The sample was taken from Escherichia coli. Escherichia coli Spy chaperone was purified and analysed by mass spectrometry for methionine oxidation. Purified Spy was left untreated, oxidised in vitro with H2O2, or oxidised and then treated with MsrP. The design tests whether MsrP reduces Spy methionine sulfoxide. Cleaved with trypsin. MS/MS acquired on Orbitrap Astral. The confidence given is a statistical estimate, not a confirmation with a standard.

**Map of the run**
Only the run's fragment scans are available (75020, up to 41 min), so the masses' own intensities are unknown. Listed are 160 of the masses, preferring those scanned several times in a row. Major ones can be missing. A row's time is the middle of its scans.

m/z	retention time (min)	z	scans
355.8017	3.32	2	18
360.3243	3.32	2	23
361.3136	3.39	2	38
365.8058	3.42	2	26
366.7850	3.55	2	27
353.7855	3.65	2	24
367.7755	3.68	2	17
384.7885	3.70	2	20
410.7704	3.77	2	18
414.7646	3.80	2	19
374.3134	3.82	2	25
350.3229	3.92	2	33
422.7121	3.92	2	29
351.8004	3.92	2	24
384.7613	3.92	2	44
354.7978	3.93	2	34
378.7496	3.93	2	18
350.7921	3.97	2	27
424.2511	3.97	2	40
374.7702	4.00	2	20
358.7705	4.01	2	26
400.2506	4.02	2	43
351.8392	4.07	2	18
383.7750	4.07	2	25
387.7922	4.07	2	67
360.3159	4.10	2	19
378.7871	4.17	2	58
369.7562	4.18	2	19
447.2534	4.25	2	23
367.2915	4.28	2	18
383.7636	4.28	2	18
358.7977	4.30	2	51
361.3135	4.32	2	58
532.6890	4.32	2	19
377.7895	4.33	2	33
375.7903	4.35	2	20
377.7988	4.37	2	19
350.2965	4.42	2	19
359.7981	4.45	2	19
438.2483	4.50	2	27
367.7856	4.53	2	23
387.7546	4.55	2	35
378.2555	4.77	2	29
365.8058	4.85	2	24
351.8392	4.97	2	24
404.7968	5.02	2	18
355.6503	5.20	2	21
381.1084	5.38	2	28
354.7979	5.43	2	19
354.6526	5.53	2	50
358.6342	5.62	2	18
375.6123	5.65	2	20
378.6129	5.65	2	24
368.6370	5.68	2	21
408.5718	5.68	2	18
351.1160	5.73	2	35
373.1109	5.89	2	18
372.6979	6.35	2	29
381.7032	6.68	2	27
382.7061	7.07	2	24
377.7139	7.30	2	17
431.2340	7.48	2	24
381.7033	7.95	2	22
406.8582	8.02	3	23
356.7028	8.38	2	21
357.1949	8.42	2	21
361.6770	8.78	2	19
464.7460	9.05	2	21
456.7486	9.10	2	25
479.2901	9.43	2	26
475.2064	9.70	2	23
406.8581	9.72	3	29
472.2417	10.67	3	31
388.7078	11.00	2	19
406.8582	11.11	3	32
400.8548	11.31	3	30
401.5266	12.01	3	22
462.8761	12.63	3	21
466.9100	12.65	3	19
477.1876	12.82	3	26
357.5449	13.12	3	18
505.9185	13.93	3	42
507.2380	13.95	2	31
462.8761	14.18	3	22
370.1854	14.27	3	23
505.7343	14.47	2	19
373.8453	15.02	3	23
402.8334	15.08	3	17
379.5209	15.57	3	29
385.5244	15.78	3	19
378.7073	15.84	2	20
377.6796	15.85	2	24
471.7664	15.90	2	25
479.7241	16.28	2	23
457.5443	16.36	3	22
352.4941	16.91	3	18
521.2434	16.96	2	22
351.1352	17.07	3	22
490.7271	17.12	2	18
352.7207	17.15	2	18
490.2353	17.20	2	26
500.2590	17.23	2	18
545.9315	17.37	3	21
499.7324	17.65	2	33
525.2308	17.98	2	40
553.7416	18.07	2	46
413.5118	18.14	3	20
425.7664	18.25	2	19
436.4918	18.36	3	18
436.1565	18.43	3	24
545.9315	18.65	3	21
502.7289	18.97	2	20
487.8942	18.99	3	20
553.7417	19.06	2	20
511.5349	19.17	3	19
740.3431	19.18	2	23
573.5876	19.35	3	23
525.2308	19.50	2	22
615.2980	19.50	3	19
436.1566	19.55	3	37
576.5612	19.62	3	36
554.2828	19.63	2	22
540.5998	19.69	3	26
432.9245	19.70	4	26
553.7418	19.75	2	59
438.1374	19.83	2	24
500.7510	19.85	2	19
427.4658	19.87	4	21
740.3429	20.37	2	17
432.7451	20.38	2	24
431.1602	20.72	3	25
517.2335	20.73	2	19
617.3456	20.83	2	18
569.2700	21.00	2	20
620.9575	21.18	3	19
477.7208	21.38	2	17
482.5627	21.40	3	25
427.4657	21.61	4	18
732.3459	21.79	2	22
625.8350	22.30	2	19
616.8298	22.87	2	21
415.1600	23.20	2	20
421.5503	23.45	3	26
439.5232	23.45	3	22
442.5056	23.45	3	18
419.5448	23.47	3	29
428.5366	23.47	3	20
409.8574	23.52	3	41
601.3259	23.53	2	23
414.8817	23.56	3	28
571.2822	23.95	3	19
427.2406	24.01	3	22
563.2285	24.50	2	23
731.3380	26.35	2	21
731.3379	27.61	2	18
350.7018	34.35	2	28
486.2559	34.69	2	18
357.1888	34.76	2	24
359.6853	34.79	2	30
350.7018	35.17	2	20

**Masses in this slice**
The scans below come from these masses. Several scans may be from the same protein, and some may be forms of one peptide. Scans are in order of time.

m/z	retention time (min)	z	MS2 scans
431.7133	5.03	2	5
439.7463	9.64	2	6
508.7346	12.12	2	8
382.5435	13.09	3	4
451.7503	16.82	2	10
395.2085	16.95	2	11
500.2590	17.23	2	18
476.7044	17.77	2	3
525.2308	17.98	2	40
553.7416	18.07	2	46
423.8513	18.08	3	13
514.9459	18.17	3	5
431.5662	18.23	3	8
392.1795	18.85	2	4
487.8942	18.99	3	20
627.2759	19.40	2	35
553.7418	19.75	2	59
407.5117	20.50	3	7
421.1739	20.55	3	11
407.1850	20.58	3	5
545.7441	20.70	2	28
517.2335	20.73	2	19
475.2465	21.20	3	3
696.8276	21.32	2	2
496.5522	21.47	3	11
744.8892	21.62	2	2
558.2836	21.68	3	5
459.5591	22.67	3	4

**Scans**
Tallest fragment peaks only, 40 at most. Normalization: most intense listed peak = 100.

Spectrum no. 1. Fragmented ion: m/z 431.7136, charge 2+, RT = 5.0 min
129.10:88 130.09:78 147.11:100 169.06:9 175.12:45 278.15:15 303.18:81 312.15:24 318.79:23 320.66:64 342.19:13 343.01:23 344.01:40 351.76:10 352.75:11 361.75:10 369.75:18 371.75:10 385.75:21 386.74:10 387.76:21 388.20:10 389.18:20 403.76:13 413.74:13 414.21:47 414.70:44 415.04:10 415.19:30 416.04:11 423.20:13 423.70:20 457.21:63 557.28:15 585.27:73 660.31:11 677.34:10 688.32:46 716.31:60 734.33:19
Rank 1: GQRDQMK
Estimated confidence: 99%
Not ruled out: n/a
From: Periplasmic chaperone Spy (spy, P77754)
Peak identities:
129.10 88 y1-H2O+
130.09 78 y1-NH3+
147.11 100 y1+
169.06 9 b2-NH3+
175.12 45 unassigned
278.15 15 y2+
303.18 81 unassigned
312.15 24 unassigned
318.79 23 unassigned
320.66 64 unassigned
342.19 13 b3+
343.01 23 unassigned
344.01 40 unassigned
351.76 10 unassigned
352.75 11 unassigned
361.75 10 unassigned
369.75 18 unassigned
371.75 10 unassigned
385.75 21 unassigned
386.74 10 unassigned
387.76 21 unassigned
388.20 10 y3-H2O+
389.18 20 y3-NH3+
403.76 13 unassigned
413.74 13 unassigned
414.21 47 unassigned
414.70 44 unassigned
415.04 10 unassigned
415.19 30 unassigned
416.04 11 unassigned
423.20 13 p-NH3++
423.70 20 unassigned
457.21 63 b4+
557.28 15 a5+
585.27 73 b5+
660.31 11 y5-NH3+
677.34 10 y5+
688.32 46 a6+
716.31 60 b6+
734.33 19 unassigned

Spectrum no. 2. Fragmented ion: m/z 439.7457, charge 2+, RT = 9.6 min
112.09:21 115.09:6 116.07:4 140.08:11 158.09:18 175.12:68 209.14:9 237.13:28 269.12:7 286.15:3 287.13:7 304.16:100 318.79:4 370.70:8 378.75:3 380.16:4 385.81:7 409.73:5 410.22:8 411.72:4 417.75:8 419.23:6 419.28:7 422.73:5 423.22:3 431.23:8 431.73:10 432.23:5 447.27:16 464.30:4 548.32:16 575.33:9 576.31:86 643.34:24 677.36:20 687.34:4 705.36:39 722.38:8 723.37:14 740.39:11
Rank 1: unknown

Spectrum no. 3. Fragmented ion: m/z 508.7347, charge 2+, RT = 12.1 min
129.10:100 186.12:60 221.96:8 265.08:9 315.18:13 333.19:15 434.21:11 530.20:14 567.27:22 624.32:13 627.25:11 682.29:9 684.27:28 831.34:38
Rank 1: GKFGPHQDM
Estimated confidence: 99%
Not ruled out: n/a
From: Periplasmic chaperone Spy (spy, P77754)
Peak identities:
129.10 100 unassigned
186.12 60 b2+
221.96 8 unassigned
265.08 9 y2+
315.18 13 b3-H2O+
333.19 15 b3+
434.21 11 b8++
530.20 14 y4+
567.27 22 unassigned
624.32 13 b6+
627.25 11 y5+
682.29 9 unassigned
684.27 28 y6+
831.34 38 y7+

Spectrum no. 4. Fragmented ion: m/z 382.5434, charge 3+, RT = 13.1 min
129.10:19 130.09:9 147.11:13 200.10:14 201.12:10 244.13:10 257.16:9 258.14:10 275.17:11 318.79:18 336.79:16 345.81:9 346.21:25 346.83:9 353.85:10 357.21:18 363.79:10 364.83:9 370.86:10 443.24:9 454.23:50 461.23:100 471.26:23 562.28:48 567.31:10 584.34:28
Rank 1: KDLNLTDAQK
Estimated confidence: 99%
Not ruled out: n/a
From: Periplasmic chaperone Spy (spy, P77754)
Peak identities:
129.10 19 y1-H2O+
130.09 9 y1-NH3+
147.11 13 y1+
200.10 14 int AQ
201.12 10 unassigned
244.13 10 b2+
257.16 9 y2-H2O+
258.14 10 y2-NH3+
275.17 11 y2+
318.79 18 unassigned
336.79 16 unassigned
345.81 9 unassigned
346.21 25 y3+
346.83 9 unassigned
353.85 10 unassigned
357.21 18 b3+
363.79 10 unassigned
364.83 9 unassigned
370.86 10 unassigned
443.24 9 unassigned
454.23 50 b4-NH3+
461.23 100 y4+
471.26 23 b4+
562.28 48 y5+
567.31 10 b5-NH3+
584.34 28 b5+

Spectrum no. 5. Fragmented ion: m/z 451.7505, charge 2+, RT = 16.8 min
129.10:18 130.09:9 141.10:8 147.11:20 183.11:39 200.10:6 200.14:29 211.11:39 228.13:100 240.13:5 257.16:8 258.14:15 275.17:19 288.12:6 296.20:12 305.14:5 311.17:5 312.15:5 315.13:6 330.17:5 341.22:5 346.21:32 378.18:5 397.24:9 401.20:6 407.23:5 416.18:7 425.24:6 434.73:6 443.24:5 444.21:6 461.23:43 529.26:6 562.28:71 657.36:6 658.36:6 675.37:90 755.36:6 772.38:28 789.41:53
Against scan 4, the neutral mass is about 243.12 Da lighter. Shared peaks include scan 4's y1+, y2+, y3+, y4+ and y5+. Shifted by that mass: scan 4's b4+ to 228.13 (b2+ here), b5+ to 341.22 (b3+ here).
Rank 1: LNLTDAQK
Estimated confidence: 99%
Not ruled out: n/a
From: Periplasmic chaperone Spy (spy, P77754)
Peak identities:
129.10 18 y1-H2O+
130.09 9 y1-NH3+
141.10 8 unassigned
147.11 20 y1+
183.11 39 unassigned
200.10 6 int AQ
200.14 29 a2+
211.11 39 b2-NH3+
228.13 100 b2+
240.13 5 unassigned
257.16 8 y2-H2O+
258.14 15 y2-NH3+
275.17 19 y2+
288.12 6 int TDA
296.20 12 unassigned
305.14 5 unassigned
311.17 5 unassigned
312.15 5 int LTD-H2O
315.13 6 int DAQ
330.17 5 int LTD
341.22 5 b3+
346.21 32 y3+
378.18 5 unassigned
397.24 9 unassigned
401.20 6 int LTDA
407.23 5 unassigned
416.18 7 int TDAQ
425.24 6 b4-NH3+
434.73 6 unassigned
443.24 5 p-NH3++
444.21 6 y4-NH3+
461.23 43 y4+
529.26 6 unassigned
562.28 71 y5+
657.36 6 y6-H2O+
658.36 6 unassigned
675.37 90 y6+
755.36 6 unassigned
772.38 28 y7-NH3+
789.41 53 y7+

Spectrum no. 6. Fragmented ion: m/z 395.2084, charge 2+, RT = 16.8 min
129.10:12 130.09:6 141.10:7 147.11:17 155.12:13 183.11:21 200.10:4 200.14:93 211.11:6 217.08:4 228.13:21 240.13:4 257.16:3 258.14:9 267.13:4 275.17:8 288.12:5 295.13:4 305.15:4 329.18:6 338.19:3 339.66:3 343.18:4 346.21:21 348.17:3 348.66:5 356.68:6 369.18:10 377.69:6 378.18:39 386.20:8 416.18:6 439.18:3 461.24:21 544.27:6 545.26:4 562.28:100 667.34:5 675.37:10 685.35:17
Relative to scan 5, the neutral mass is about 113.08 Da lighter. The peaks in common include that scan's y1+, y2+, y3+, y4+, y5+ and y6+. Shifted by that mass: that scan's b3+ to 228.13 (b2+ here).
Rank 1: NLTDAQK
Estimated confidence: 99%
Not ruled out: n/a
From: Periplasmic chaperone Spy (spy, P77754)
Peak identities:
129.10 12 y1-H2O+
130.09 6 y1-NH3+
141.10 7 unassigned
147.11 17 y1+
155.12 13 unassigned
183.11 21 unassigned
200.10 4 int AQ
200.14 93 a2+
211.11 6 b2-NH3+
217.08 4 int TD
228.13 21 b2+
240.13 4 unassigned
257.16 3 y2-H2O+
258.14 9 y2-NH3+
267.13 4 unassigned
275.17 8 y2+
288.12 5 int TDA
295.13 4 unassigned
305.15 4 unassigned
329.18 6 b3+
338.19 3 y6++
339.66 3 unassigned
343.18 4 unassigned
346.21 21 y3+
348.17 3 unassigned
348.66 5 unassigned
356.68 6 unassigned
369.18 10 unassigned
377.69 6 unassigned
378.18 39 unassigned
386.20 8 p-H2O++
416.18 6 int TDAQ
439.18 3 unassigned
461.24 21 y4+
544.27 6 y5-H2O+
545.26 4 y5-NH3+
562.28 100 y5+
667.34 5 unassigned
675.37 10 y6+
685.35 17 unassigned

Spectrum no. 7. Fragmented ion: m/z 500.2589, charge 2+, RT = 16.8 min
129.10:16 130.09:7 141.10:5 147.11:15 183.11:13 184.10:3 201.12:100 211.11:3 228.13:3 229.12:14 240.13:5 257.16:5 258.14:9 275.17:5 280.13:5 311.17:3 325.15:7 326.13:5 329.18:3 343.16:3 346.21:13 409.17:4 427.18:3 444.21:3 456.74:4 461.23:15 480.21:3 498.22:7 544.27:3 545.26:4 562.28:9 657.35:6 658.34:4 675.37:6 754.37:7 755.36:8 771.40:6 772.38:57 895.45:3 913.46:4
Rank 1: no confident match

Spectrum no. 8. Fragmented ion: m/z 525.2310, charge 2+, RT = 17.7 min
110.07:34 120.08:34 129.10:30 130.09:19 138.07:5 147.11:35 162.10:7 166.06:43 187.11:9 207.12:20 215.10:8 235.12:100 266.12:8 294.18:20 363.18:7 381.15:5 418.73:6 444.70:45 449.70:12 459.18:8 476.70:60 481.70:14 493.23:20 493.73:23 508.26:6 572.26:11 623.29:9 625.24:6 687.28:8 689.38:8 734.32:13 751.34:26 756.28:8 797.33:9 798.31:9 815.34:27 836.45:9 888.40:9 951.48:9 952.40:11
Rank 1: PHQDM[Oxidation]MFK
Estimated confidence: 90%
Not ruled out: PHQDMM[Oxidation]FK [10%]
From: Periplasmic chaperone Spy (spy, P77754)
Peak identities for the first candidate:
110.07 34 imm. H
120.08 34 imm. F
129.10 30 y1-H2O+
130.09 19 y1-NH3+
138.07 5 unassigned
147.11 35 y1+
162.10 7 unassigned
166.06 43 unassigned
187.11 9 unassigned
207.12 20 a2+
215.10 8 unassigned
235.12 100 b2+
266.12 8 int HQ
294.18 20 y2+
363.18 7 b3+
381.15 5 int HQD
418.73 6 unassigned
444.70 45 y7-CH4SO++
449.70 12 unassigned
459.18 8 unassigned
476.70 60 y7++
481.70 14 unassigned
493.23 20 p-CH4SO++
493.73 23 p-CH4SO++ isotope
508.26 6 y4-CH4SO+
572.26 11 y4+
623.29 9 y5-CH4SO+
625.24 6 b5+
687.28 8 y5+
689.38 8 unassigned
734.32 13 unassigned
751.34 26 y6-CH4SO+
756.28 8 b6+
797.33 9 y6-H2O+
798.31 9 y6-NH3+
815.34 27 y6+
836.45 9 unassigned
888.40 9 y7-CH4SO+
951.48 9 unassigned
952.40 11 y7+

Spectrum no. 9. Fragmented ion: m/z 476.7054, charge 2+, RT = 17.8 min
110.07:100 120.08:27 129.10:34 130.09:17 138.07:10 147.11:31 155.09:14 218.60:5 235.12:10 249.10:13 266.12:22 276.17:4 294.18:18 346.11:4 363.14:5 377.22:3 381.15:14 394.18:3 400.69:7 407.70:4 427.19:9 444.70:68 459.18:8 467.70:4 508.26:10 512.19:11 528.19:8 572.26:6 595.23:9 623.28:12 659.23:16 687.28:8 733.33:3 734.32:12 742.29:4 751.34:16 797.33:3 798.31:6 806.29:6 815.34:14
Against scan 8, this peptide measures about 97.05 Da lighter. The peaks in common include that scan's y1+, y2+, y4+, y5+ and y6+. Shifted by that mass: that scan's b3+ to 266.12 (b2+ here), b5+ to 528.19 (b4+ here), b6+ to 659.23 (b5+ here).
Rank 1: HQDM[Oxidation]MFK
Estimated confidence: 55%
Not ruled out: HQDMM[Oxidation]FK [45%]
From: Periplasmic chaperone Spy (spy, P77754)
Peak identities for the first candidate:
110.07 100 imm. H
120.08 27 imm. F
129.10 34 y1-H2O+
130.09 17 y1-NH3+
138.07 10 unassigned
147.11 31 y1+
155.09 14 unassigned
218.60 5 unassigned
235.12 10 unassigned
249.10 13 b2-NH3+
266.12 22 b2+
276.17 4 y2-H2O+
294.18 18 y2+
346.11 4 unassigned
363.14 5 b3-H2O+
377.22 3 unassigned
381.15 14 b3+
394.18 3 unassigned
400.69 7 unassigned
407.70 4 unassigned
427.19 9 unassigned
444.70 68 p-CH4SO++
459.18 8 unassigned
467.70 4 p-H2O++
508.26 10 y4-CH4SO+
512.19 11 unassigned
528.19 8 b4+
572.26 6 y4+
595.23 9 b5-CH4SO+
623.28 12 y5-CH4SO+
659.23 16 b5+
687.28 8 y5+
733.33 3 unassigned
734.32 12 unassigned
742.29 4 b6-CH4SO+
751.34 16 y6-CH4SO+
797.33 3 y6-H2O+
798.31 6 y6-NH3+
806.29 6 b6+
815.34 14 y6+

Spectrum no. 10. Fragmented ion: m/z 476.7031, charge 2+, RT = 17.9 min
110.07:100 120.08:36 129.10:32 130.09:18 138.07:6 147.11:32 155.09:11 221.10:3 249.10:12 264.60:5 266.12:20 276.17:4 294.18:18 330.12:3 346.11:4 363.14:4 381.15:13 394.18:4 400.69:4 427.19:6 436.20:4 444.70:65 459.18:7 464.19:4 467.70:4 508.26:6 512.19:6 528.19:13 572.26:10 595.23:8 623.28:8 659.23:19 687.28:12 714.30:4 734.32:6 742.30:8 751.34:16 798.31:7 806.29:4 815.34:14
Against scan 8, this peptide measures about 97.06 Da lighter. Shared peaks include that scan's y1+, y2+, y4+, y5+ and y6+. Moved by the same mass: that scan's b3+ to 266.12 (b2+ here), b5+ to 528.19 (b4+ here), b6+ to 659.23 (b5+ here).
Rank 1: HQDM[Oxidation]MFK
Estimated confidence: 60%
Not ruled out: HQDMM[Oxidation]FK [40%]
From: Periplasmic chaperone Spy (spy, P77754)
Peak identities for the first candidate:
110.07 100 imm. H
120.08 36 imm. F
129.10 32 y1-H2O+
130.09 18 y1-NH3+
138.07 6 unassigned
147.11 32 y1+
155.09 11 unassigned
221.10 3 unassigned
249.10 12 b2-NH3+
264.60 5 b4++
266.12 20 b2+
276.17 4 y2-H2O+
294.18 18 y2+
330.12 3 b5++
346.11 4 unassigned
363.14 4 b3-H2O+
381.15 13 b3+
394.18 4 unassigned
400.69 4 unassigned
427.19 6 unassigned
436.20 4 unassigned
444.70 65 p-CH4SO++
459.18 7 unassigned
464.19 4 b4-CH4SO+
467.70 4 p-H2O++
508.26 6 y4-CH4SO+
512.19 6 unassigned
528.19 13 b4+
572.26 10 y4+
595.23 8 b5-CH4SO+
623.28 8 y5-CH4SO+
659.23 19 b5+
687.28 12 y5+
714.30 4 unassigned
734.32 6 unassigned
742.30 8 b6-CH4SO+
751.34 16 y6-CH4SO+
798.31 7 y6-NH3+
806.29 4 b6+
815.34 14 y6+

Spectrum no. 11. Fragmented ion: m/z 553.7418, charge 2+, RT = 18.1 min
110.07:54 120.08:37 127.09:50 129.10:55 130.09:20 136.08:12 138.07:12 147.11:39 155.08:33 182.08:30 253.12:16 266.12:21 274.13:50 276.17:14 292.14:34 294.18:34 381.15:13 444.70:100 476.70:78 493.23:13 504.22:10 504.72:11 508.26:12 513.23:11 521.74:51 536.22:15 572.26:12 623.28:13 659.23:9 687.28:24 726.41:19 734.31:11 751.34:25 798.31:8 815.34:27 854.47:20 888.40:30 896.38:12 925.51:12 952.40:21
Relative to scan 8, this peptide measures about 57.02 Da heavier. Shared peaks include scan 8's y1+, y2+, y4+, y5+, y6+, y7+ and y7++. Moved by the same mass: scan 8's b2+ to 292.14 (b3+ here).
Rank 1: GPHQDM[Oxidation]MFK
Estimated confidence: 50%
Not ruled out: GPHQDMM[Oxidation]FK [45%]
From: Periplasmic chaperone Spy (spy, P77754)
Peak identities for the first candidate:
110.07 54 imm. H
120.08 37 imm. F
127.09 50 a2+
129.10 55 y1-H2O+
130.09 20 y1-NH3+
136.08 12 unassigned
138.07 12 unassigned
147.11 39 y1+
155.08 33 b2+
182.08 30 unassigned
253.12 16 unassigned
266.12 21 int HQ
274.13 50 b3-H2O+
276.17 14 y2-H2O+
292.14 34 b3+
294.18 34 y2+
381.15 13 int HQD
444.70 100 y7-CH4SO++
476.70 78 y7++
493.23 13 unassigned
504.22 10 unassigned
504.72 11 unassigned
508.26 12 y4-CH4SO+
513.23 11 unassigned
521.74 51 p-CH4SO++
536.22 15 unassigned
572.26 12 y4+
623.28 13 y5-CH4SO+
659.23 9 unassigned
687.28 24 y5+
726.41 19 unassigned
734.31 11 unassigned
751.34 25 y6-CH4SO+
798.31 8 y6-NH3+
815.34 27 y6+
854.47 20 unassigned
888.40 30 y7-CH4SO+
896.38 12 b8-CH4SO+
925.51 12 unassigned
952.40 21 y7+

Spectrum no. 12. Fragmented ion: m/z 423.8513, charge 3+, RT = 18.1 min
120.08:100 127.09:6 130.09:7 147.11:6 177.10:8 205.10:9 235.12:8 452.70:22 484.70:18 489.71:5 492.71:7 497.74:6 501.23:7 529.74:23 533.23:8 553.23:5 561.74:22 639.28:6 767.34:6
Rank 1: FGPHQDM[Oxidation]M[Oxidation]FK
Estimated confidence: 90%
Not ruled out: n/a
From: Periplasmic chaperone Spy (spy, P77754)
Peak identities:
120.08 100 imm. F
127.09 6 unassigned
130.09 7 y1-NH3+
147.11 6 y1+
177.10 8 a2+
205.10 9 b2+
235.12 8 int PH
452.70 22 y7-CH4SO++
484.70 18 y7++
489.71 5 unassigned
492.71 7 unassigned
497.74 6 unassigned
501.23 7 y8-CH4SO++
529.74 23 y9-CH4SO++
533.23 8 y8++
553.23 5 unassigned
561.74 22 y9++
639.28 6 y5-CH4SO+
767.34 6 y6-CH4SO+

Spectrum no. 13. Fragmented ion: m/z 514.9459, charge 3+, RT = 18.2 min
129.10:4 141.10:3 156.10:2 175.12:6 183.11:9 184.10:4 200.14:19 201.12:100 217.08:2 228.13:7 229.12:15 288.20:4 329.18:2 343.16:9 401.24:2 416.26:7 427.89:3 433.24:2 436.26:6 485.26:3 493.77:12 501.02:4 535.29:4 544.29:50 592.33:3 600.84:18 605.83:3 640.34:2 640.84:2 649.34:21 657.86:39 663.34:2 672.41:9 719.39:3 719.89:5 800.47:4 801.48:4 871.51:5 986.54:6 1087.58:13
Rank 1: DLNLTDAQKQQIR
Estimated confidence: 99%
Not ruled out: n/a
From: Periplasmic chaperone Spy (spy, P77754)
Peak identities:
129.10 4 unassigned
141.10 3 unassigned
156.10 2 unassigned
175.12 6 y1+
183.11 9 unassigned
184.10 4 unassigned
200.14 19 int LN-CO
201.12 100 a2+
217.08 2 int TD
228.13 7 int LN
229.12 15 b2+
288.20 4 y2+
329.18 2 int NLT
343.16 9 b3+
401.24 2 unassigned
416.26 7 y3+
427.89 3 unassigned
433.24 2 unassigned
436.26 6 y7++
485.26 3 y8-NH3++
493.77 12 y8++
501.02 4 unassigned
535.29 4 y9-H2O++
544.29 50 y9++
592.33 3 unassigned
600.84 18 y10++
605.83 3 unassigned
640.34 2 unassigned
640.84 2 unassigned
649.34 21 y11-NH3++
657.86 39 y11++
663.34 2 unassigned
672.41 9 y5+
719.39 3 unassigned
719.89 5 unassigned
800.47 4 y6+
801.48 4 y6+ isotope
871.51 5 y7+
986.54 6 y8+
1087.58 13 y9+

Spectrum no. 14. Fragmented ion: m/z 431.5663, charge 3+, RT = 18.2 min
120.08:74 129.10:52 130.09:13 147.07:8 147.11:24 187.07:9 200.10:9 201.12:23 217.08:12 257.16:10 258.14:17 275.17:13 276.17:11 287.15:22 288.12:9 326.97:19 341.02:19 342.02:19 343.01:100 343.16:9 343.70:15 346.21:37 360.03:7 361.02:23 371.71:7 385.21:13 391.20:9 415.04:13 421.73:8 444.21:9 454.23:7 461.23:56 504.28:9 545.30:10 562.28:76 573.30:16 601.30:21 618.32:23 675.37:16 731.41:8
Against scan 4, the neutral mass is about 147.07 Da heavier. Recurring here: scan 4's y1+, y2+, y3+, y4+ and y5+. Moved by the same mass: that scan's b2+ to 391.20 (b3+ here), b3+ to 504.28 (b4+ here), b4+ to 618.32 (b5+ here), b5+ to 731.41 (b6+ here).
Rank 1: FKDLNLTDAQK
Estimated confidence: 99%
Not ruled out: n/a
From: Periplasmic chaperone Spy (spy, P77754)
Peak identities:
120.08 74 imm. F
129.10 52 y1-H2O+
130.09 13 y1-NH3+
147.07 8 unassigned
147.11 24 y1+
187.07 9 int DA
200.10 9 int AQ
201.12 23 unassigned
217.08 12 int TD
257.16 10 y2-H2O+
258.14 17 y2-NH3+
275.17 13 y2+
276.17 11 b2+
287.15 22 unassigned
288.12 9 int TDA
326.97 19 unassigned
341.02 19 unassigned
342.02 19 unassigned
343.01 100 unassigned
343.16 9 int DLN
343.70 15 unassigned
346.21 37 y3+
360.03 7 unassigned
361.02 23 unassigned
371.71 7 unassigned
385.21 13 unassigned
391.20 9 b3+
415.04 13 unassigned
421.73 8 unassigned
444.21 9 y4-NH3+
454.23 7 unassigned
461.23 56 y4+
504.28 9 b4+
545.30 10 unassigned
562.28 76 y5+
573.30 16 unassigned
601.30 21 b5-NH3+
618.32 23 b5+
675.37 16 y6+
731.41 8 b6+

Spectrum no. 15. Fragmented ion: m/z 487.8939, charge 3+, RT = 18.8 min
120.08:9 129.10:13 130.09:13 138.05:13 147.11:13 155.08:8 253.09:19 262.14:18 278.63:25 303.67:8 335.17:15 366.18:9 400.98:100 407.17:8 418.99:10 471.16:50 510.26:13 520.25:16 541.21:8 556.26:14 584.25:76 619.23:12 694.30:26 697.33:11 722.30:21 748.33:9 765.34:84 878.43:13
Rank 1: AM[Oxidation]HDIIASD[Dehydrated]TFDK
Estimated confidence: 45%
Not ruled out: AM[Oxidation]HDIIAS[Dehydrated]DTFDK [40%]; another sequence or form [15%]
From: Periplasmic chaperone Spy (spy, P77754)
Peak identities for the first candidate:
120.08 9 imm. F
129.10 13 y1-H2O+
130.09 13 y1-NH3+
138.05 13 unassigned
147.11 13 y1+
155.08 8 b2-CH4SO+
253.09 19 int HD
262.14 18 y2+
278.63 25 unassigned
303.67 8 unassigned
335.17 15 unassigned
366.18 9 int HDI
400.98 100 unassigned
407.17 8 b4-CH4SO+
418.99 10 unassigned
471.16 50 b4+
510.26 13 y4+
520.25 16 b5-CH4SO+
541.21 8 unassigned
556.26 14 a5+
584.25 76 b5+
619.23 12 unassigned
694.30 26 y6+
697.33 11 b6+
722.30 21 unassigned
748.33 9 unassigned
765.34 84 y7+
878.43 13 y8+

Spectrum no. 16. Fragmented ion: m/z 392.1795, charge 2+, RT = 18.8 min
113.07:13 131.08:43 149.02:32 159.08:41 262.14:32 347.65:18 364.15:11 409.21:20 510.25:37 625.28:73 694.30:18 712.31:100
Rank 1: ASDTFDK
Estimated confidence: 99%
Not ruled out: n/a
From: Periplasmic chaperone Spy (spy, P77754)
Peak identities:
113.07 13 unassigned
131.08 43 a2+
149.02 32 unassigned
159.08 41 b2+
262.14 32 y2+
347.65 18 y6-H2O++
364.15 11 int DTF
409.21 20 y3+
510.25 37 y4+
625.28 73 y5+
694.30 18 y6-H2O+
712.31 100 y6+

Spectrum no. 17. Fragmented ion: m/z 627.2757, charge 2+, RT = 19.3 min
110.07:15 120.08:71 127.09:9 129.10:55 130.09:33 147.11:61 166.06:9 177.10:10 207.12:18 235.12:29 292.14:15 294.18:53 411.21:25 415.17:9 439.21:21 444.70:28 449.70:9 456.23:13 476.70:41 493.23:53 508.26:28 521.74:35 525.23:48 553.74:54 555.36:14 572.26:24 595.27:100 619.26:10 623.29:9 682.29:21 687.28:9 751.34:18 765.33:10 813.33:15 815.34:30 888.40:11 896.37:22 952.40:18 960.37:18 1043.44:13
Compared with scan 12, the neutral mass is about 16.00 Da lighter. Shared peaks include that scan's y1+. Moved by the same mass, divided by the ion's charge: that scan's y7++ to 476.70, y8++ to 525.23, y9++ to 553.74.
Rank 1: FGPHQDMM[Oxidation]FK
Estimated confidence: 70%
Not ruled out: FGPHQDM[Oxidation]MFK [30%]
From: Periplasmic chaperone Spy (spy, P77754)
Peak identities for the first candidate:
110.07 15 imm. H
120.08 71 imm. F
127.09 9 unassigned
129.10 55 y1-H2O+
130.09 33 y1-NH3+
147.11 61 y1+
166.06 9 unassigned
177.10 10 a2+
207.12 18 int PH-CO
235.12 29 int PH
292.14 15 int GPH
294.18 53 y2+
411.21 25 a4+
415.17 9 unassigned
439.21 21 b4+
444.70 28 y7-CH4SO++
449.70 9 unassigned
456.23 13 unassigned
476.70 41 y7++
493.23 53 y8-CH4SO++
508.26 28 y4-CH4SO+
521.74 35 y9-CH4SO++
525.23 48 y8++
553.74 54 y9++
555.36 14 unassigned
572.26 24 y4+
595.27 100 p-CH4SO++
619.26 10 unassigned
623.29 9 y5-CH4SO+
682.29 21 b6+
687.28 9 y5+
751.34 18 y6-CH4SO+
765.33 10 unassigned
813.33 15 b7+
815.34 30 y6+
888.40 11 y7-CH4SO+
896.37 22 b8-CH4SO+
952.40 18 y7+
960.37 18 b8+
1043.44 13 b9-CH4SO+

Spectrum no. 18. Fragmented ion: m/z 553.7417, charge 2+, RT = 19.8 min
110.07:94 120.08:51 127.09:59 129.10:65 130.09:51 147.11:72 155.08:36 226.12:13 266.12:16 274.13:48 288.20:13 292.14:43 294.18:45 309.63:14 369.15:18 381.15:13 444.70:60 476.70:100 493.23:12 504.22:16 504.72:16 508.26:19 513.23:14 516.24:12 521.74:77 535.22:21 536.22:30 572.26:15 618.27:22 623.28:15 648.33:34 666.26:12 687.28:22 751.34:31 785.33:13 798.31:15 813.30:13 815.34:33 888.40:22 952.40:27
Compared with scan 8, the neutral mass is about 57.02 Da heavier. Recurring here: scan 8's y1+, y2+, y4+, y5+, y6+, y7+ and y7++. Shifted by that mass: that scan's b2+ to 292.14 (b3+ here), b6+ to 813.30 (b7+ here).
Rank 1: GPHQDMM[Oxidation]FK
Estimated confidence: 90%
Not ruled out: GPHQDM[Oxidation]MFK [10%]
From: Periplasmic chaperone Spy (spy, P77754)
Peak identities for the first candidate:
110.07 94 imm. H
120.08 51 imm. F
127.09 59 a2+
129.10 65 y1-H2O+
130.09 51 y1-NH3+
147.11 72 y1+
155.08 36 b2+
226.12 13 unassigned
266.12 16 int HQ
274.13 48 b3-H2O+
288.20 13 unassigned
292.14 43 b3+
294.18 45 y2+
309.63 14 unassigned
369.15 18 unassigned
381.15 13 int HQD
444.70 60 y7-CH4SO++
476.70 100 y7++
493.23 12 unassigned
504.22 16 unassigned
504.72 16 unassigned
508.26 19 y4-CH4SO+
513.23 14 unassigned
516.24 12 unassigned
521.74 77 p-CH4SO++
535.22 21 b5+
536.22 30 unassigned
572.26 15 y4+
618.27 22 unassigned
623.28 15 y5-CH4SO+
648.33 34 unassigned
666.26 12 b6+
687.28 22 y5+
751.34 31 y6-CH4SO+
785.33 13 unassigned
798.31 15 y6-NH3+
813.30 13 b7+
815.34 33 y6+
888.40 22 y7-CH4SO+
952.40 27 y7+

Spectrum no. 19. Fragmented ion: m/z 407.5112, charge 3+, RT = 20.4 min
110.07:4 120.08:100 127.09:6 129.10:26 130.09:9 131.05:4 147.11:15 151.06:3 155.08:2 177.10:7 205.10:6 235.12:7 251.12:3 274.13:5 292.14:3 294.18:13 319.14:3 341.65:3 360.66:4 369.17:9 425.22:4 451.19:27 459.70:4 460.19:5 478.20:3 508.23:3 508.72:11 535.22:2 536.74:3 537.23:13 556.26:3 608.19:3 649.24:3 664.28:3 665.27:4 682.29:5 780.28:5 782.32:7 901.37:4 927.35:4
Against scan 12, the neutral mass is about 49.02 Da lighter. Recurring here: scan 12's b2+ and y1+. Shifted by that mass, divided by the ion's charge: scan 12's y7++ to 460.19, y8++ to 508.72, y9++ to 537.23.
Rank 1: FGPHQ[Ammonia-loss]DMMFK
Estimated confidence: 65%
Not ruled out: another sequence or form [35%]
From: Periplasmic chaperone Spy (spy, P77754), if the peptide is right
Peak identities:
110.07 4 imm. H
120.08 100 imm. F
127.09 6 int GP-CO
129.10 26 y1-H2O+
130.09 9 y1-NH3+
131.05 4 unassigned
147.11 15 y1+
151.06 3 unassigned
155.08 2 int GP
177.10 7 a2+
205.10 6 b2+
235.12 7 int PH
251.12 3 unassigned
274.13 5 unassigned
292.14 3 int GPH
294.18 13 y2+
319.14 3 unassigned
341.65 3 unassigned
360.66 4 unassigned
369.17 9 unassigned
425.22 4 y3+
451.19 27 y7-H2O++
459.70 4 unassigned
460.19 5 y7++
478.20 3 unassigned
508.23 3 unassigned
508.72 11 y8++
535.22 2 unassigned
536.74 3 unassigned
537.23 13 y9++
556.26 3 y4+
608.19 3 unassigned
649.24 3 unassigned
664.28 3 unassigned
665.27 4 b6+
682.29 5 unassigned
780.28 5 unassigned
782.32 7 y6+
901.37 4 y7-H2O+
927.35 4 b8+

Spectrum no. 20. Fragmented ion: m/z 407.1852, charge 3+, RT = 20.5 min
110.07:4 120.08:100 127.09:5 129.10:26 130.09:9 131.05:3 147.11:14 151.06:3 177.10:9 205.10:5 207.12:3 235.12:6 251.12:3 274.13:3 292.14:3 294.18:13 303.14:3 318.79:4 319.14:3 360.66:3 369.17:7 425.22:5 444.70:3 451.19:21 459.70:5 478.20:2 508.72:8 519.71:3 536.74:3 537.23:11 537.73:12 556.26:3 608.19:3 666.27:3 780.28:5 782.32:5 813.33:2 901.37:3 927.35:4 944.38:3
Compared with scan 12, the neutral mass is about 50.00 Da lighter. Recurring here: scan 12's b2+ and y1+. Shifted by that mass, divided by the ion's charge: scan 12's y7++ to 459.70, y9++ to 536.74.
Rank 1: FGPHQD[Dehydrated]MMFK
Estimated confidence: 75%
Not ruled out: another sequence or form [25%]
From: Periplasmic chaperone Spy (spy, P77754), if the peptide is right
Peak identities:
110.07 4 imm. H
120.08 100 imm. F
127.09 5 unassigned
129.10 26 y1-H2O+
130.09 9 y1-NH3+
131.05 3 unassigned
147.11 14 y1+
151.06 3 unassigned
177.10 9 a2+
205.10 5 b2+
207.12 3 int PH-CO
235.12 6 int PH
251.12 3 unassigned
274.13 3 unassigned
292.14 3 int GPH
294.18 13 y2+
303.14 3 unassigned
318.79 4 unassigned
319.14 3 unassigned
360.66 3 unassigned
369.17 7 unassigned
425.22 5 y3+
444.70 3 unassigned
451.19 21 y7-NH3++
459.70 5 y7++
478.20 2 unassigned
508.72 8 unassigned
519.71 3 unassigned
536.74 3 y9++
537.23 11 unassigned
537.73 12 unassigned
556.26 3 y4+
608.19 3 unassigned
666.27 3 unassigned
780.28 5 unassigned
782.32 5 unassigned
813.33 2 unassigned
901.37 3 y7-NH3+
927.35 4 unassigned
944.38 3 unassigned

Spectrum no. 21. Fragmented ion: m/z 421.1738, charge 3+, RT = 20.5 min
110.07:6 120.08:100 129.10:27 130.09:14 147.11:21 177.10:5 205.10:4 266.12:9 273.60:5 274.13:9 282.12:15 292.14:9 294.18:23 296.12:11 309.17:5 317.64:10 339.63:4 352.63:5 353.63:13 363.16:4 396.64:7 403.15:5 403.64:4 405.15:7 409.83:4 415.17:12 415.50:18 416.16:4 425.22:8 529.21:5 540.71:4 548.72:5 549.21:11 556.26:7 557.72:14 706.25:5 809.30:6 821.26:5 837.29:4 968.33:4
Compared with scan 12, the neutral mass is about 8.03 Da lighter. Shared peaks include that scan's b2+ and y1+. Moved by the same mass, divided by the ion's charge: that scan's y8++ to 529.21, y9++ to 557.72.
Rank 1: FGPHQDMMFK with an aluminium ion in place of three protons (+23.958 Da) (unlocalised)
Estimated confidence: 90%
Not ruled out: n/a
From: Periplasmic chaperone Spy (spy, P77754)
Peak identities:
110.07 6 imm. H
120.08 100 imm. F
129.10 27 y1-H2O+
130.09 14 y1-NH3+
147.11 21 y1+
177.10 5 a2+
205.10 4 b2+
266.12 9 int HQ
273.60 5 unassigned
274.13 9 unassigned
282.12 15 unassigned
292.14 9 int GPH
294.18 23 y2+
296.12 11 unassigned
309.17 5 unassigned
317.64 10 unassigned
339.63 4 unassigned
352.63 5 unassigned
353.63 13 b6++
363.16 4 unassigned
396.64 7 unassigned
403.15 5 y6-H2O++
403.64 4 y6-NH3++
405.15 7 unassigned
409.83 4 unassigned
415.17 12 p-H2O+++
415.50 18 p-NH3+++
416.16 4 unassigned
425.22 8 y3+
529.21 5 y8++
540.71 4 unassigned
548.72 5 y9-H2O++
549.21 11 unassigned
556.26 7 y4+
557.72 14 y9++
706.25 5 b6+
809.30 6 a7+
821.26 5 unassigned
837.29 4 b7+
968.33 4 b8+

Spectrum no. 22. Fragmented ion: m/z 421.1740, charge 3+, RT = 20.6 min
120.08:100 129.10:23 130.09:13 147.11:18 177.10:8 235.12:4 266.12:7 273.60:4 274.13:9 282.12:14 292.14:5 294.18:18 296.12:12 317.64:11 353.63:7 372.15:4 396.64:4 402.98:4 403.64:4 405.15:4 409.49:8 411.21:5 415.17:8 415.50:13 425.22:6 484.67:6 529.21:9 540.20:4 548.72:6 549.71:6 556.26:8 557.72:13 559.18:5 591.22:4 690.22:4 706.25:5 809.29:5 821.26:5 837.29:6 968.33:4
Same neutral mass and time as scan 21, whose b6++, b7+, b8+, y2+, y3+, y4+, y8++ and y9++ recur. So this is probably the same peptide, although on its own this scan gives no match.
Rank 1: no confident match

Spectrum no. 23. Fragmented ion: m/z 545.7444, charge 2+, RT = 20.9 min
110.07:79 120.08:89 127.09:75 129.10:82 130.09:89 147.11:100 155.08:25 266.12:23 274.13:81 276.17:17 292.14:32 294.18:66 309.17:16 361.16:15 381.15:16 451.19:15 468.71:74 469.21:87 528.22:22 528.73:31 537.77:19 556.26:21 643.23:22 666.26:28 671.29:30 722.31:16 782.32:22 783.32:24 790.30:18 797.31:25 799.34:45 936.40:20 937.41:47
Relative to scan 18, the neutral mass is about 15.99 Da lighter. Recurring here: that scan's b2+, b3+, b6+, y1+ and y2+. Shifted by that mass: that scan's b7+ to 797.31, y4+ to 556.26, y5+ to 671.29, y6+ to 799.34, y7+ to 936.40.
Rank 1: GPHQDMMFK
Estimated confidence: 99%
Not ruled out: n/a
From: Periplasmic chaperone Spy (spy, P77754)
Peak identities:
110.07 79 imm. H
120.08 89 imm. F
127.09 75 a2+
129.10 82 y1-H2O+
130.09 89 y1-NH3+
147.11 100 y1+
155.08 25 b2+
266.12 23 int HQ
274.13 81 b3-H2O+
276.17 17 y2-H2O+
292.14 32 b3+
294.18 66 y2+
309.17 16 unassigned
361.16 15 unassigned
381.15 16 int HQD
451.19 15 unassigned
468.71 74 y7++
469.21 87 y7++ isotope
528.22 22 unassigned
528.73 31 unassigned
537.77 19 unassigned
556.26 21 y4+
643.23 22 unassigned
666.26 28 b6+
671.29 30 y5+
722.31 16 unassigned
782.32 22 y6-NH3+
783.32 24 unassigned
790.30 18 unassigned
797.31 25 b7+
799.34 45 y6+
936.40 20 y7+
937.41 47 unassigned

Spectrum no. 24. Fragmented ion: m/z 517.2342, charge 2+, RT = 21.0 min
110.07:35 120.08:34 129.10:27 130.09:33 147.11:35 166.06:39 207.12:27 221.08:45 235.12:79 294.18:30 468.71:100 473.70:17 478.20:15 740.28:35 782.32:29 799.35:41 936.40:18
Relative to scan 8, this peptide measures about 15.99 Da lighter. Recurring here: that scan's b2+, y1+ and y2+. Moved by the same mass, divided by the ion's charge: that scan's b6+ to 740.28, y6+ to 799.35, y7+ to 936.40, y7++ to 468.71.
Rank 1: PHQDMMFK
Estimated confidence: 99%
Not ruled out: n/a
From: Periplasmic chaperone Spy (spy, P77754)
Peak identities:
110.07 35 imm. H
120.08 34 imm. F
129.10 27 y1-H2O+
130.09 33 y1-NH3+
147.11 35 y1+
166.06 39 unassigned
207.12 27 a2+
221.08 45 unassigned
235.12 79 b2+
294.18 30 y2+
468.71 100 y7++
473.70 17 unassigned
478.20 15 b4+
740.28 35 b6+
782.32 29 y6-NH3+
799.35 41 y6+
936.40 18 y7+

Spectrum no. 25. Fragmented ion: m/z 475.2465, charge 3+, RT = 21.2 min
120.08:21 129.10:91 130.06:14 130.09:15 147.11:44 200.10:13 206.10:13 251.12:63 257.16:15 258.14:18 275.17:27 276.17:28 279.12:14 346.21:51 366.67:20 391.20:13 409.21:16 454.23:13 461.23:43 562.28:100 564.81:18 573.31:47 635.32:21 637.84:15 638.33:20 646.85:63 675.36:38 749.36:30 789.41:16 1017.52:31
Compared with scan 14, this peptide measures about 131.04 Da heavier. The peaks in common include scan 14's y1+, y2+, y3+, y4+, y5+ and y6+. Moved by the same mass: scan 14's b4+ to 635.32 (b5+ here), b5+ to 749.36 (b6+ here).
Rank 1: MFKDLNLTDAQK
Estimated confidence: 99%
Not ruled out: n/a
From: Periplasmic chaperone Spy (spy, P77754)
Peak identities:
120.08 21 imm. F
129.10 91 y1-H2O+
130.06 14 unassigned
130.09 15 y1-NH3+
147.11 44 y1+
200.10 13 int AQ
206.10 13 unassigned
251.12 63 a2+
257.16 15 y2-H2O+
258.14 18 y2-NH3+
275.17 27 y2+
276.17 28 int FK
279.12 14 b2+
346.21 51 y3+
366.67 20 b6-NH3++
391.20 13 int FKD
409.21 16 unassigned
454.23 13 unassigned
461.23 43 y4+
562.28 100 y5+
564.81 18 unassigned
573.31 47 y10++
635.32 21 b5+
637.84 15 y11-H2O++
638.33 20 y11-NH3++
646.85 63 y11++
675.36 38 y6+
749.36 30 b6+
789.41 16 y7+
1017.52 31 y9+

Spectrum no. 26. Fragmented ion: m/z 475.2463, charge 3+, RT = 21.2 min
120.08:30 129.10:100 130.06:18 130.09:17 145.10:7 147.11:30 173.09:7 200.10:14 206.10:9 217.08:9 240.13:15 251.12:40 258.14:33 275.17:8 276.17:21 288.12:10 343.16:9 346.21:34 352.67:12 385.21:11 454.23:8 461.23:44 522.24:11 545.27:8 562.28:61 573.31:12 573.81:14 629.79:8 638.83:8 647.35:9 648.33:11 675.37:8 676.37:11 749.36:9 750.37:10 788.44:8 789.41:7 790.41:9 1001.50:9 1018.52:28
The same precursor as scan 25 and at about the same time. Recurring here: that scan's y1+, y2+, y3+, y4+, y5+, y6+, y7+ and y10++.
Rank 1: MFKDLNLTDAQK
Estimated confidence: 99%
Not ruled out: n/a
From: Periplasmic chaperone Spy (spy, P77754)
Peak identities:
120.08 30 imm. F
129.10 100 y1-H2O+
130.06 18 unassigned
130.09 17 y1-NH3+
145.10 7 unassigned
147.11 30 y1+
173.09 7 unassigned
200.10 14 int AQ
206.10 9 unassigned
217.08 9 int TD
240.13 15 unassigned
251.12 40 a2+
258.14 33 y2-NH3+
275.17 8 y2+
276.17 21 int FK
288.12 10 int TDA
343.16 9 unassigned
346.21 34 y3+
352.67 12 unassigned
385.21 11 unassigned
454.23 8 unassigned
461.23 44 y4+
522.24 11 b4+
545.27 8 unassigned
562.28 61 y5+
573.31 12 y10++
573.81 14 y10++ isotope
629.79 8 unassigned
638.83 8 unassigned
647.35 9 unassigned
648.33 11 unassigned
675.37 8 y6+
676.37 11 unassigned
749.36 9 b6+
750.37 10 unassigned
788.44 8 unassigned
789.41 7 y7+
790.41 9 unassigned
1001.50 9 unassigned
1018.52 28 unassigned

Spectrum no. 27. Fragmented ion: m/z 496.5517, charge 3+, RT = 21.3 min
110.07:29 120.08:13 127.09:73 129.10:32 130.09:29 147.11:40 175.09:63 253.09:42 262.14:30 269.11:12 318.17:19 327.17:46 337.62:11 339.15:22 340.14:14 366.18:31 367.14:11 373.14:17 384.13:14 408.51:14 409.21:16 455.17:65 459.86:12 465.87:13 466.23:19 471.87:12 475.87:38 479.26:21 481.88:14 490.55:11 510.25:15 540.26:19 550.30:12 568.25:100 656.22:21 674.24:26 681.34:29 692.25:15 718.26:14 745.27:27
Rank 1: no reliable match

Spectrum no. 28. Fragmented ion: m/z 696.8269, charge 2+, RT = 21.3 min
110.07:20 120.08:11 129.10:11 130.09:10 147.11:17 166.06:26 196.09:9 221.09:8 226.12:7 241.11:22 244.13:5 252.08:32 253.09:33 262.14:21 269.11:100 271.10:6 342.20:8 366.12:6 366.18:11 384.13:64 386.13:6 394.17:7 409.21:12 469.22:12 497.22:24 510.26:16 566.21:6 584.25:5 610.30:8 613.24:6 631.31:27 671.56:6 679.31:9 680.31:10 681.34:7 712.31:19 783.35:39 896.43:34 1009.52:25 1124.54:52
Against scan 16, this peptide measures about 609.29 Da heavier. Recurring here: scan 16's y2+, y3+, y4+ and y6+.
Rank 1: MHDIIASDTFDK
Estimated confidence: 99%
Not ruled out: n/a
From: Periplasmic chaperone Spy (spy, P77754)
Peak identities:
110.07 20 imm. H
120.08 11 imm. F
129.10 11 y1-H2O+
130.09 10 y1-NH3+
147.11 17 y1+
166.06 26 unassigned
196.09 9 unassigned
221.09 8 unassigned
226.12 7 unassigned
241.11 22 a2+
244.13 5 y2-H2O+
252.08 32 unassigned
253.09 33 int HD
262.14 21 y2+
269.11 100 b2+
271.10 6 unassigned
342.20 8 int DII
366.12 6 b3-H2O+
366.18 11 int HDI
384.13 64 b3+
386.13 6 unassigned
394.17 7 unassigned
409.21 12 y3+
469.22 12 a4+
497.22 24 b4+
510.26 16 y4+
566.21 6 unassigned
584.25 5 unassigned
610.30 8 b5+
613.24 6 unassigned
631.31 27 y11++
671.56 6 unassigned
679.31 9 unassigned
680.31 10 unassigned
681.34 7 b6+
712.31 19 y6+
783.35 39 y7+
896.43 34 y8+
1009.52 25 y9+
1124.54 52 y10+

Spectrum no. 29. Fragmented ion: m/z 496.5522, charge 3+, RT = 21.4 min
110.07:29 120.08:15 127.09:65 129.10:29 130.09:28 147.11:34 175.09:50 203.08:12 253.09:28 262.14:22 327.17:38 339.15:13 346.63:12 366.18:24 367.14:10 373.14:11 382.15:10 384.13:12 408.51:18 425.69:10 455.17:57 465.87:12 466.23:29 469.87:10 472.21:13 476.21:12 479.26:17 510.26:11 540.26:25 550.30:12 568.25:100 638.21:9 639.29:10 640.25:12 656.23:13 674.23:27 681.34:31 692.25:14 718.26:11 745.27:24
Compared with scan 28, this peptide measures about 95.00 Da heavier. The peaks in common include scan 28's y1+, y2+ and y4+.
Rank 1: AMHDIIASDTFDK, carrying an aluminium ion in place of three protons (+23.958 Da) at an undetermined site
Estimated confidence: 90%
Not ruled out: n/a
From: Periplasmic chaperone Spy (spy, P77754)
Peak identities:
110.07 29 imm. H
120.08 15 imm. F
127.09 65 unassigned
129.10 29 y1-H2O+
130.09 28 y1-NH3+
147.11 34 y1+
175.09 50 a2+
203.08 12 b2+
253.09 28 int HD
262.14 22 y2+
327.17 38 unassigned
339.15 13 unassigned
346.63 12 unassigned
366.18 24 int HDI
367.14 10 unassigned
373.14 11 unassigned
382.15 10 unassigned
384.13 12 int MHD
408.51 18 unassigned
425.69 10 unassigned
455.17 57 b4+
465.87 12 unassigned
466.23 29 unassigned
469.87 10 unassigned
472.21 13 unassigned
476.21 12 unassigned
479.26 17 int HDII
510.26 11 y4+
540.26 25 a5+
550.30 12 unassigned
568.25 100 b5+
638.21 9 unassigned
639.29 10 unassigned
640.25 12 unassigned
656.23 13 unassigned
674.23 27 unassigned
681.34 31 b6+
692.25 14 unassigned
718.26 11 y6-H2O+
745.27 24 unassigned

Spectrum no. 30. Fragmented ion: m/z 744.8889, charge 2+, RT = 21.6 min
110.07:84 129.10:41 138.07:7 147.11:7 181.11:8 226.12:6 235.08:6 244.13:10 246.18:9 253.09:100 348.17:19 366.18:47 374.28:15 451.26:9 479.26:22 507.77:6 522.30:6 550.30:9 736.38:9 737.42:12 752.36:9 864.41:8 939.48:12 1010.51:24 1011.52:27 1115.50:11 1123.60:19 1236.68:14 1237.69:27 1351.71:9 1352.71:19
Rank 1: HDIIASDTFDKVK
Estimated confidence: 99%
Not ruled out: n/a
From: Periplasmic chaperone Spy (spy, P77754)
Peak identities:
110.07 84 imm. H
129.10 41 y1-H2O+
138.07 7 unassigned
147.11 7 y1+
181.11 8 unassigned
226.12 6 unassigned
235.08 6 b2-H2O+
244.13 10 int DK
246.18 9 y2+
253.09 100 b2+
348.17 19 b3-H2O+
366.18 47 b3+
374.28 15 y3+
451.26 9 a4+
479.26 22 b4+
507.77 6 unassigned
522.30 6 a5+
550.30 9 b5+
736.38 9 unassigned
737.42 12 y6+
752.36 9 b7+
864.41 8 unassigned
939.48 12 y8+
1010.51 24 y9+
1011.52 27 y9+ isotope
1115.50 11 b10+
1123.60 19 y10+
1236.68 14 y11+
1237.69 27 unassigned
1351.71 9 y12+
1352.71 19 unassigned

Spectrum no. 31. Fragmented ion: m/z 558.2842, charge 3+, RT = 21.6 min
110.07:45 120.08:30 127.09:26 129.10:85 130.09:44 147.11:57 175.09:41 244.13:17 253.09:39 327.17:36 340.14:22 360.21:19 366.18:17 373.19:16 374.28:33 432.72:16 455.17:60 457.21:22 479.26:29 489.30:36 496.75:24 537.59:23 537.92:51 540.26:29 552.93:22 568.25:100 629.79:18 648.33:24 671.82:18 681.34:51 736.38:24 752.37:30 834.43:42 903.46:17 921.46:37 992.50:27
Compared with scan 30, this peptide measures about 184.07 Da heavier. Shared peaks include scan 30's y1+ and y3+. Shifted by that mass: scan 30's y6+ to 921.46 (y8+ here).
Rank 1: AMHDIIASDT[Dehydrated]FDKVK
Estimated confidence: 75%
Not ruled out: AMHDIIASD[Dehydrated]TFDKVK [5%]; another sequence or form [20%]
From: Periplasmic chaperone Spy (spy, P77754)
Peak identities for the first candidate:
110.07 45 imm. H
120.08 30 imm. F
127.09 26 unassigned
129.10 85 y1-H2O+
130.09 44 y1-NH3+
147.11 57 y1+
175.09 41 a2+
244.13 17 int DK
253.09 39 int HD
327.17 36 unassigned
340.14 22 b3+
360.21 19 y6++
366.18 17 int HDI
373.19 16 unassigned
374.28 33 y3+
432.72 16 unassigned
455.17 60 b4+
457.21 22 unassigned
479.26 29 int HDII
489.30 36 y4+
496.75 24 y9++
537.59 23 unassigned
537.92 51 unassigned
540.26 29 a5+
552.93 22 unassigned
568.25 100 b5+
629.79 18 unassigned
648.33 24 unassigned
671.82 18 unassigned
681.34 51 b6+
736.38 24 unassigned
752.37 30 b7+
834.43 42 y7+
903.46 17 y8-H2O+
921.46 37 y8+
992.50 27 y9+

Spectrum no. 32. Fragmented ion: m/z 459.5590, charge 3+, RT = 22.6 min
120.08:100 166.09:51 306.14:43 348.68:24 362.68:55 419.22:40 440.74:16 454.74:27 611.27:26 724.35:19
Rank 1: RAMHDIIASDTF
Estimated confidence: 90%
Not ruled out: n/a
From: Periplasmic chaperone Spy (spy, P77754)
Peak identities:
120.08 100 imm. F
166.09 51 y1+
306.14 43 b5++
348.68 24 unassigned
362.68 55 b6++
419.22 40 b7++
440.74 16 unassigned
454.74 27 b8++
611.27 26 b5+
724.35 19 b6+

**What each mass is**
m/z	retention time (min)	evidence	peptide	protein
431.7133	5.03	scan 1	GQRDQMK	spy
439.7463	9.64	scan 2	unlabelled	-
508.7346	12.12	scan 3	GKFGPHQDM	spy
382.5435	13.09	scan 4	KDLNLTDAQK	spy
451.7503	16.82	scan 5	LNLTDAQK	spy
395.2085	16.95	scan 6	NLTDAQK	spy
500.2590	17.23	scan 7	unlabelled	-
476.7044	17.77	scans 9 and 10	HQDM[Oxidation]MFK (site uncertain)	spy
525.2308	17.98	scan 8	PHQDM[Oxidation]MFK (site uncertain)	spy
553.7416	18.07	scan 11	GPHQDM[Oxidation]MFK (site uncertain)	spy
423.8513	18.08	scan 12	FGPHQDM[Oxidation]M[Oxidation]FK	spy
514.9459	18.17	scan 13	DLNLTDAQKQQIR	spy
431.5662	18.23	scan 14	FKDLNLTDAQK	spy
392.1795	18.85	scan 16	ASDTFDK	spy
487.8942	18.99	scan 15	AM[Oxidation]HDIIASD[Dehydrated]TFDK (site uncertain)	spy
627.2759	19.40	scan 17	FGPHQDMM[Oxidation]FK (site uncertain)	spy
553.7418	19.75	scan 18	GPHQDMM[Oxidation]FK (site uncertain)	spy
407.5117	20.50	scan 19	FGPHQ[Ammonia-loss]DMMFK (uncertain)	spy, if the peptide is right
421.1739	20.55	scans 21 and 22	FGPHQDMMFK, carrying an aluminium ion in place of three protons (+23.958 Da) at an undetermined site	spy
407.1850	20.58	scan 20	FGPHQD[Dehydrated]MMFK (uncertain)	spy, if the peptide is right
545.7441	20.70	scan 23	GPHQDMMFK	spy
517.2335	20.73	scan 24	PHQDMMFK	spy
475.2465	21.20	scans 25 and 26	MFKDLNLTDAQK	spy
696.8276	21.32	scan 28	MHDIIASDTFDK	spy
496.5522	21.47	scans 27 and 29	AMHDIIASDTFDK, carrying an aluminium ion in place of three protons (+23.958 Da) at an undetermined site	spy
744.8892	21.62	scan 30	HDIIASDTFDKVK	spy
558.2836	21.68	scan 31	AMHDIIASDT[Dehydrated]FDKVK (site uncertain)	spy
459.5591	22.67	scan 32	RAMHDIIASDTF	spy

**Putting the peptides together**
- Scans 1, 3, 4, 5, 6, 8, 9, 10, 11, 12, 13, 14, 15, 16, 17, 18, 21, 23, 24, 25, 26, 28, 29, 30, 31 and 32: 18 peptides of Periplasmic chaperone Spy (spy, P77754). These scans cover residues 42-66, 71-77 and 85-100 of its 161 residues. Scans 19 and 20 may belong here too.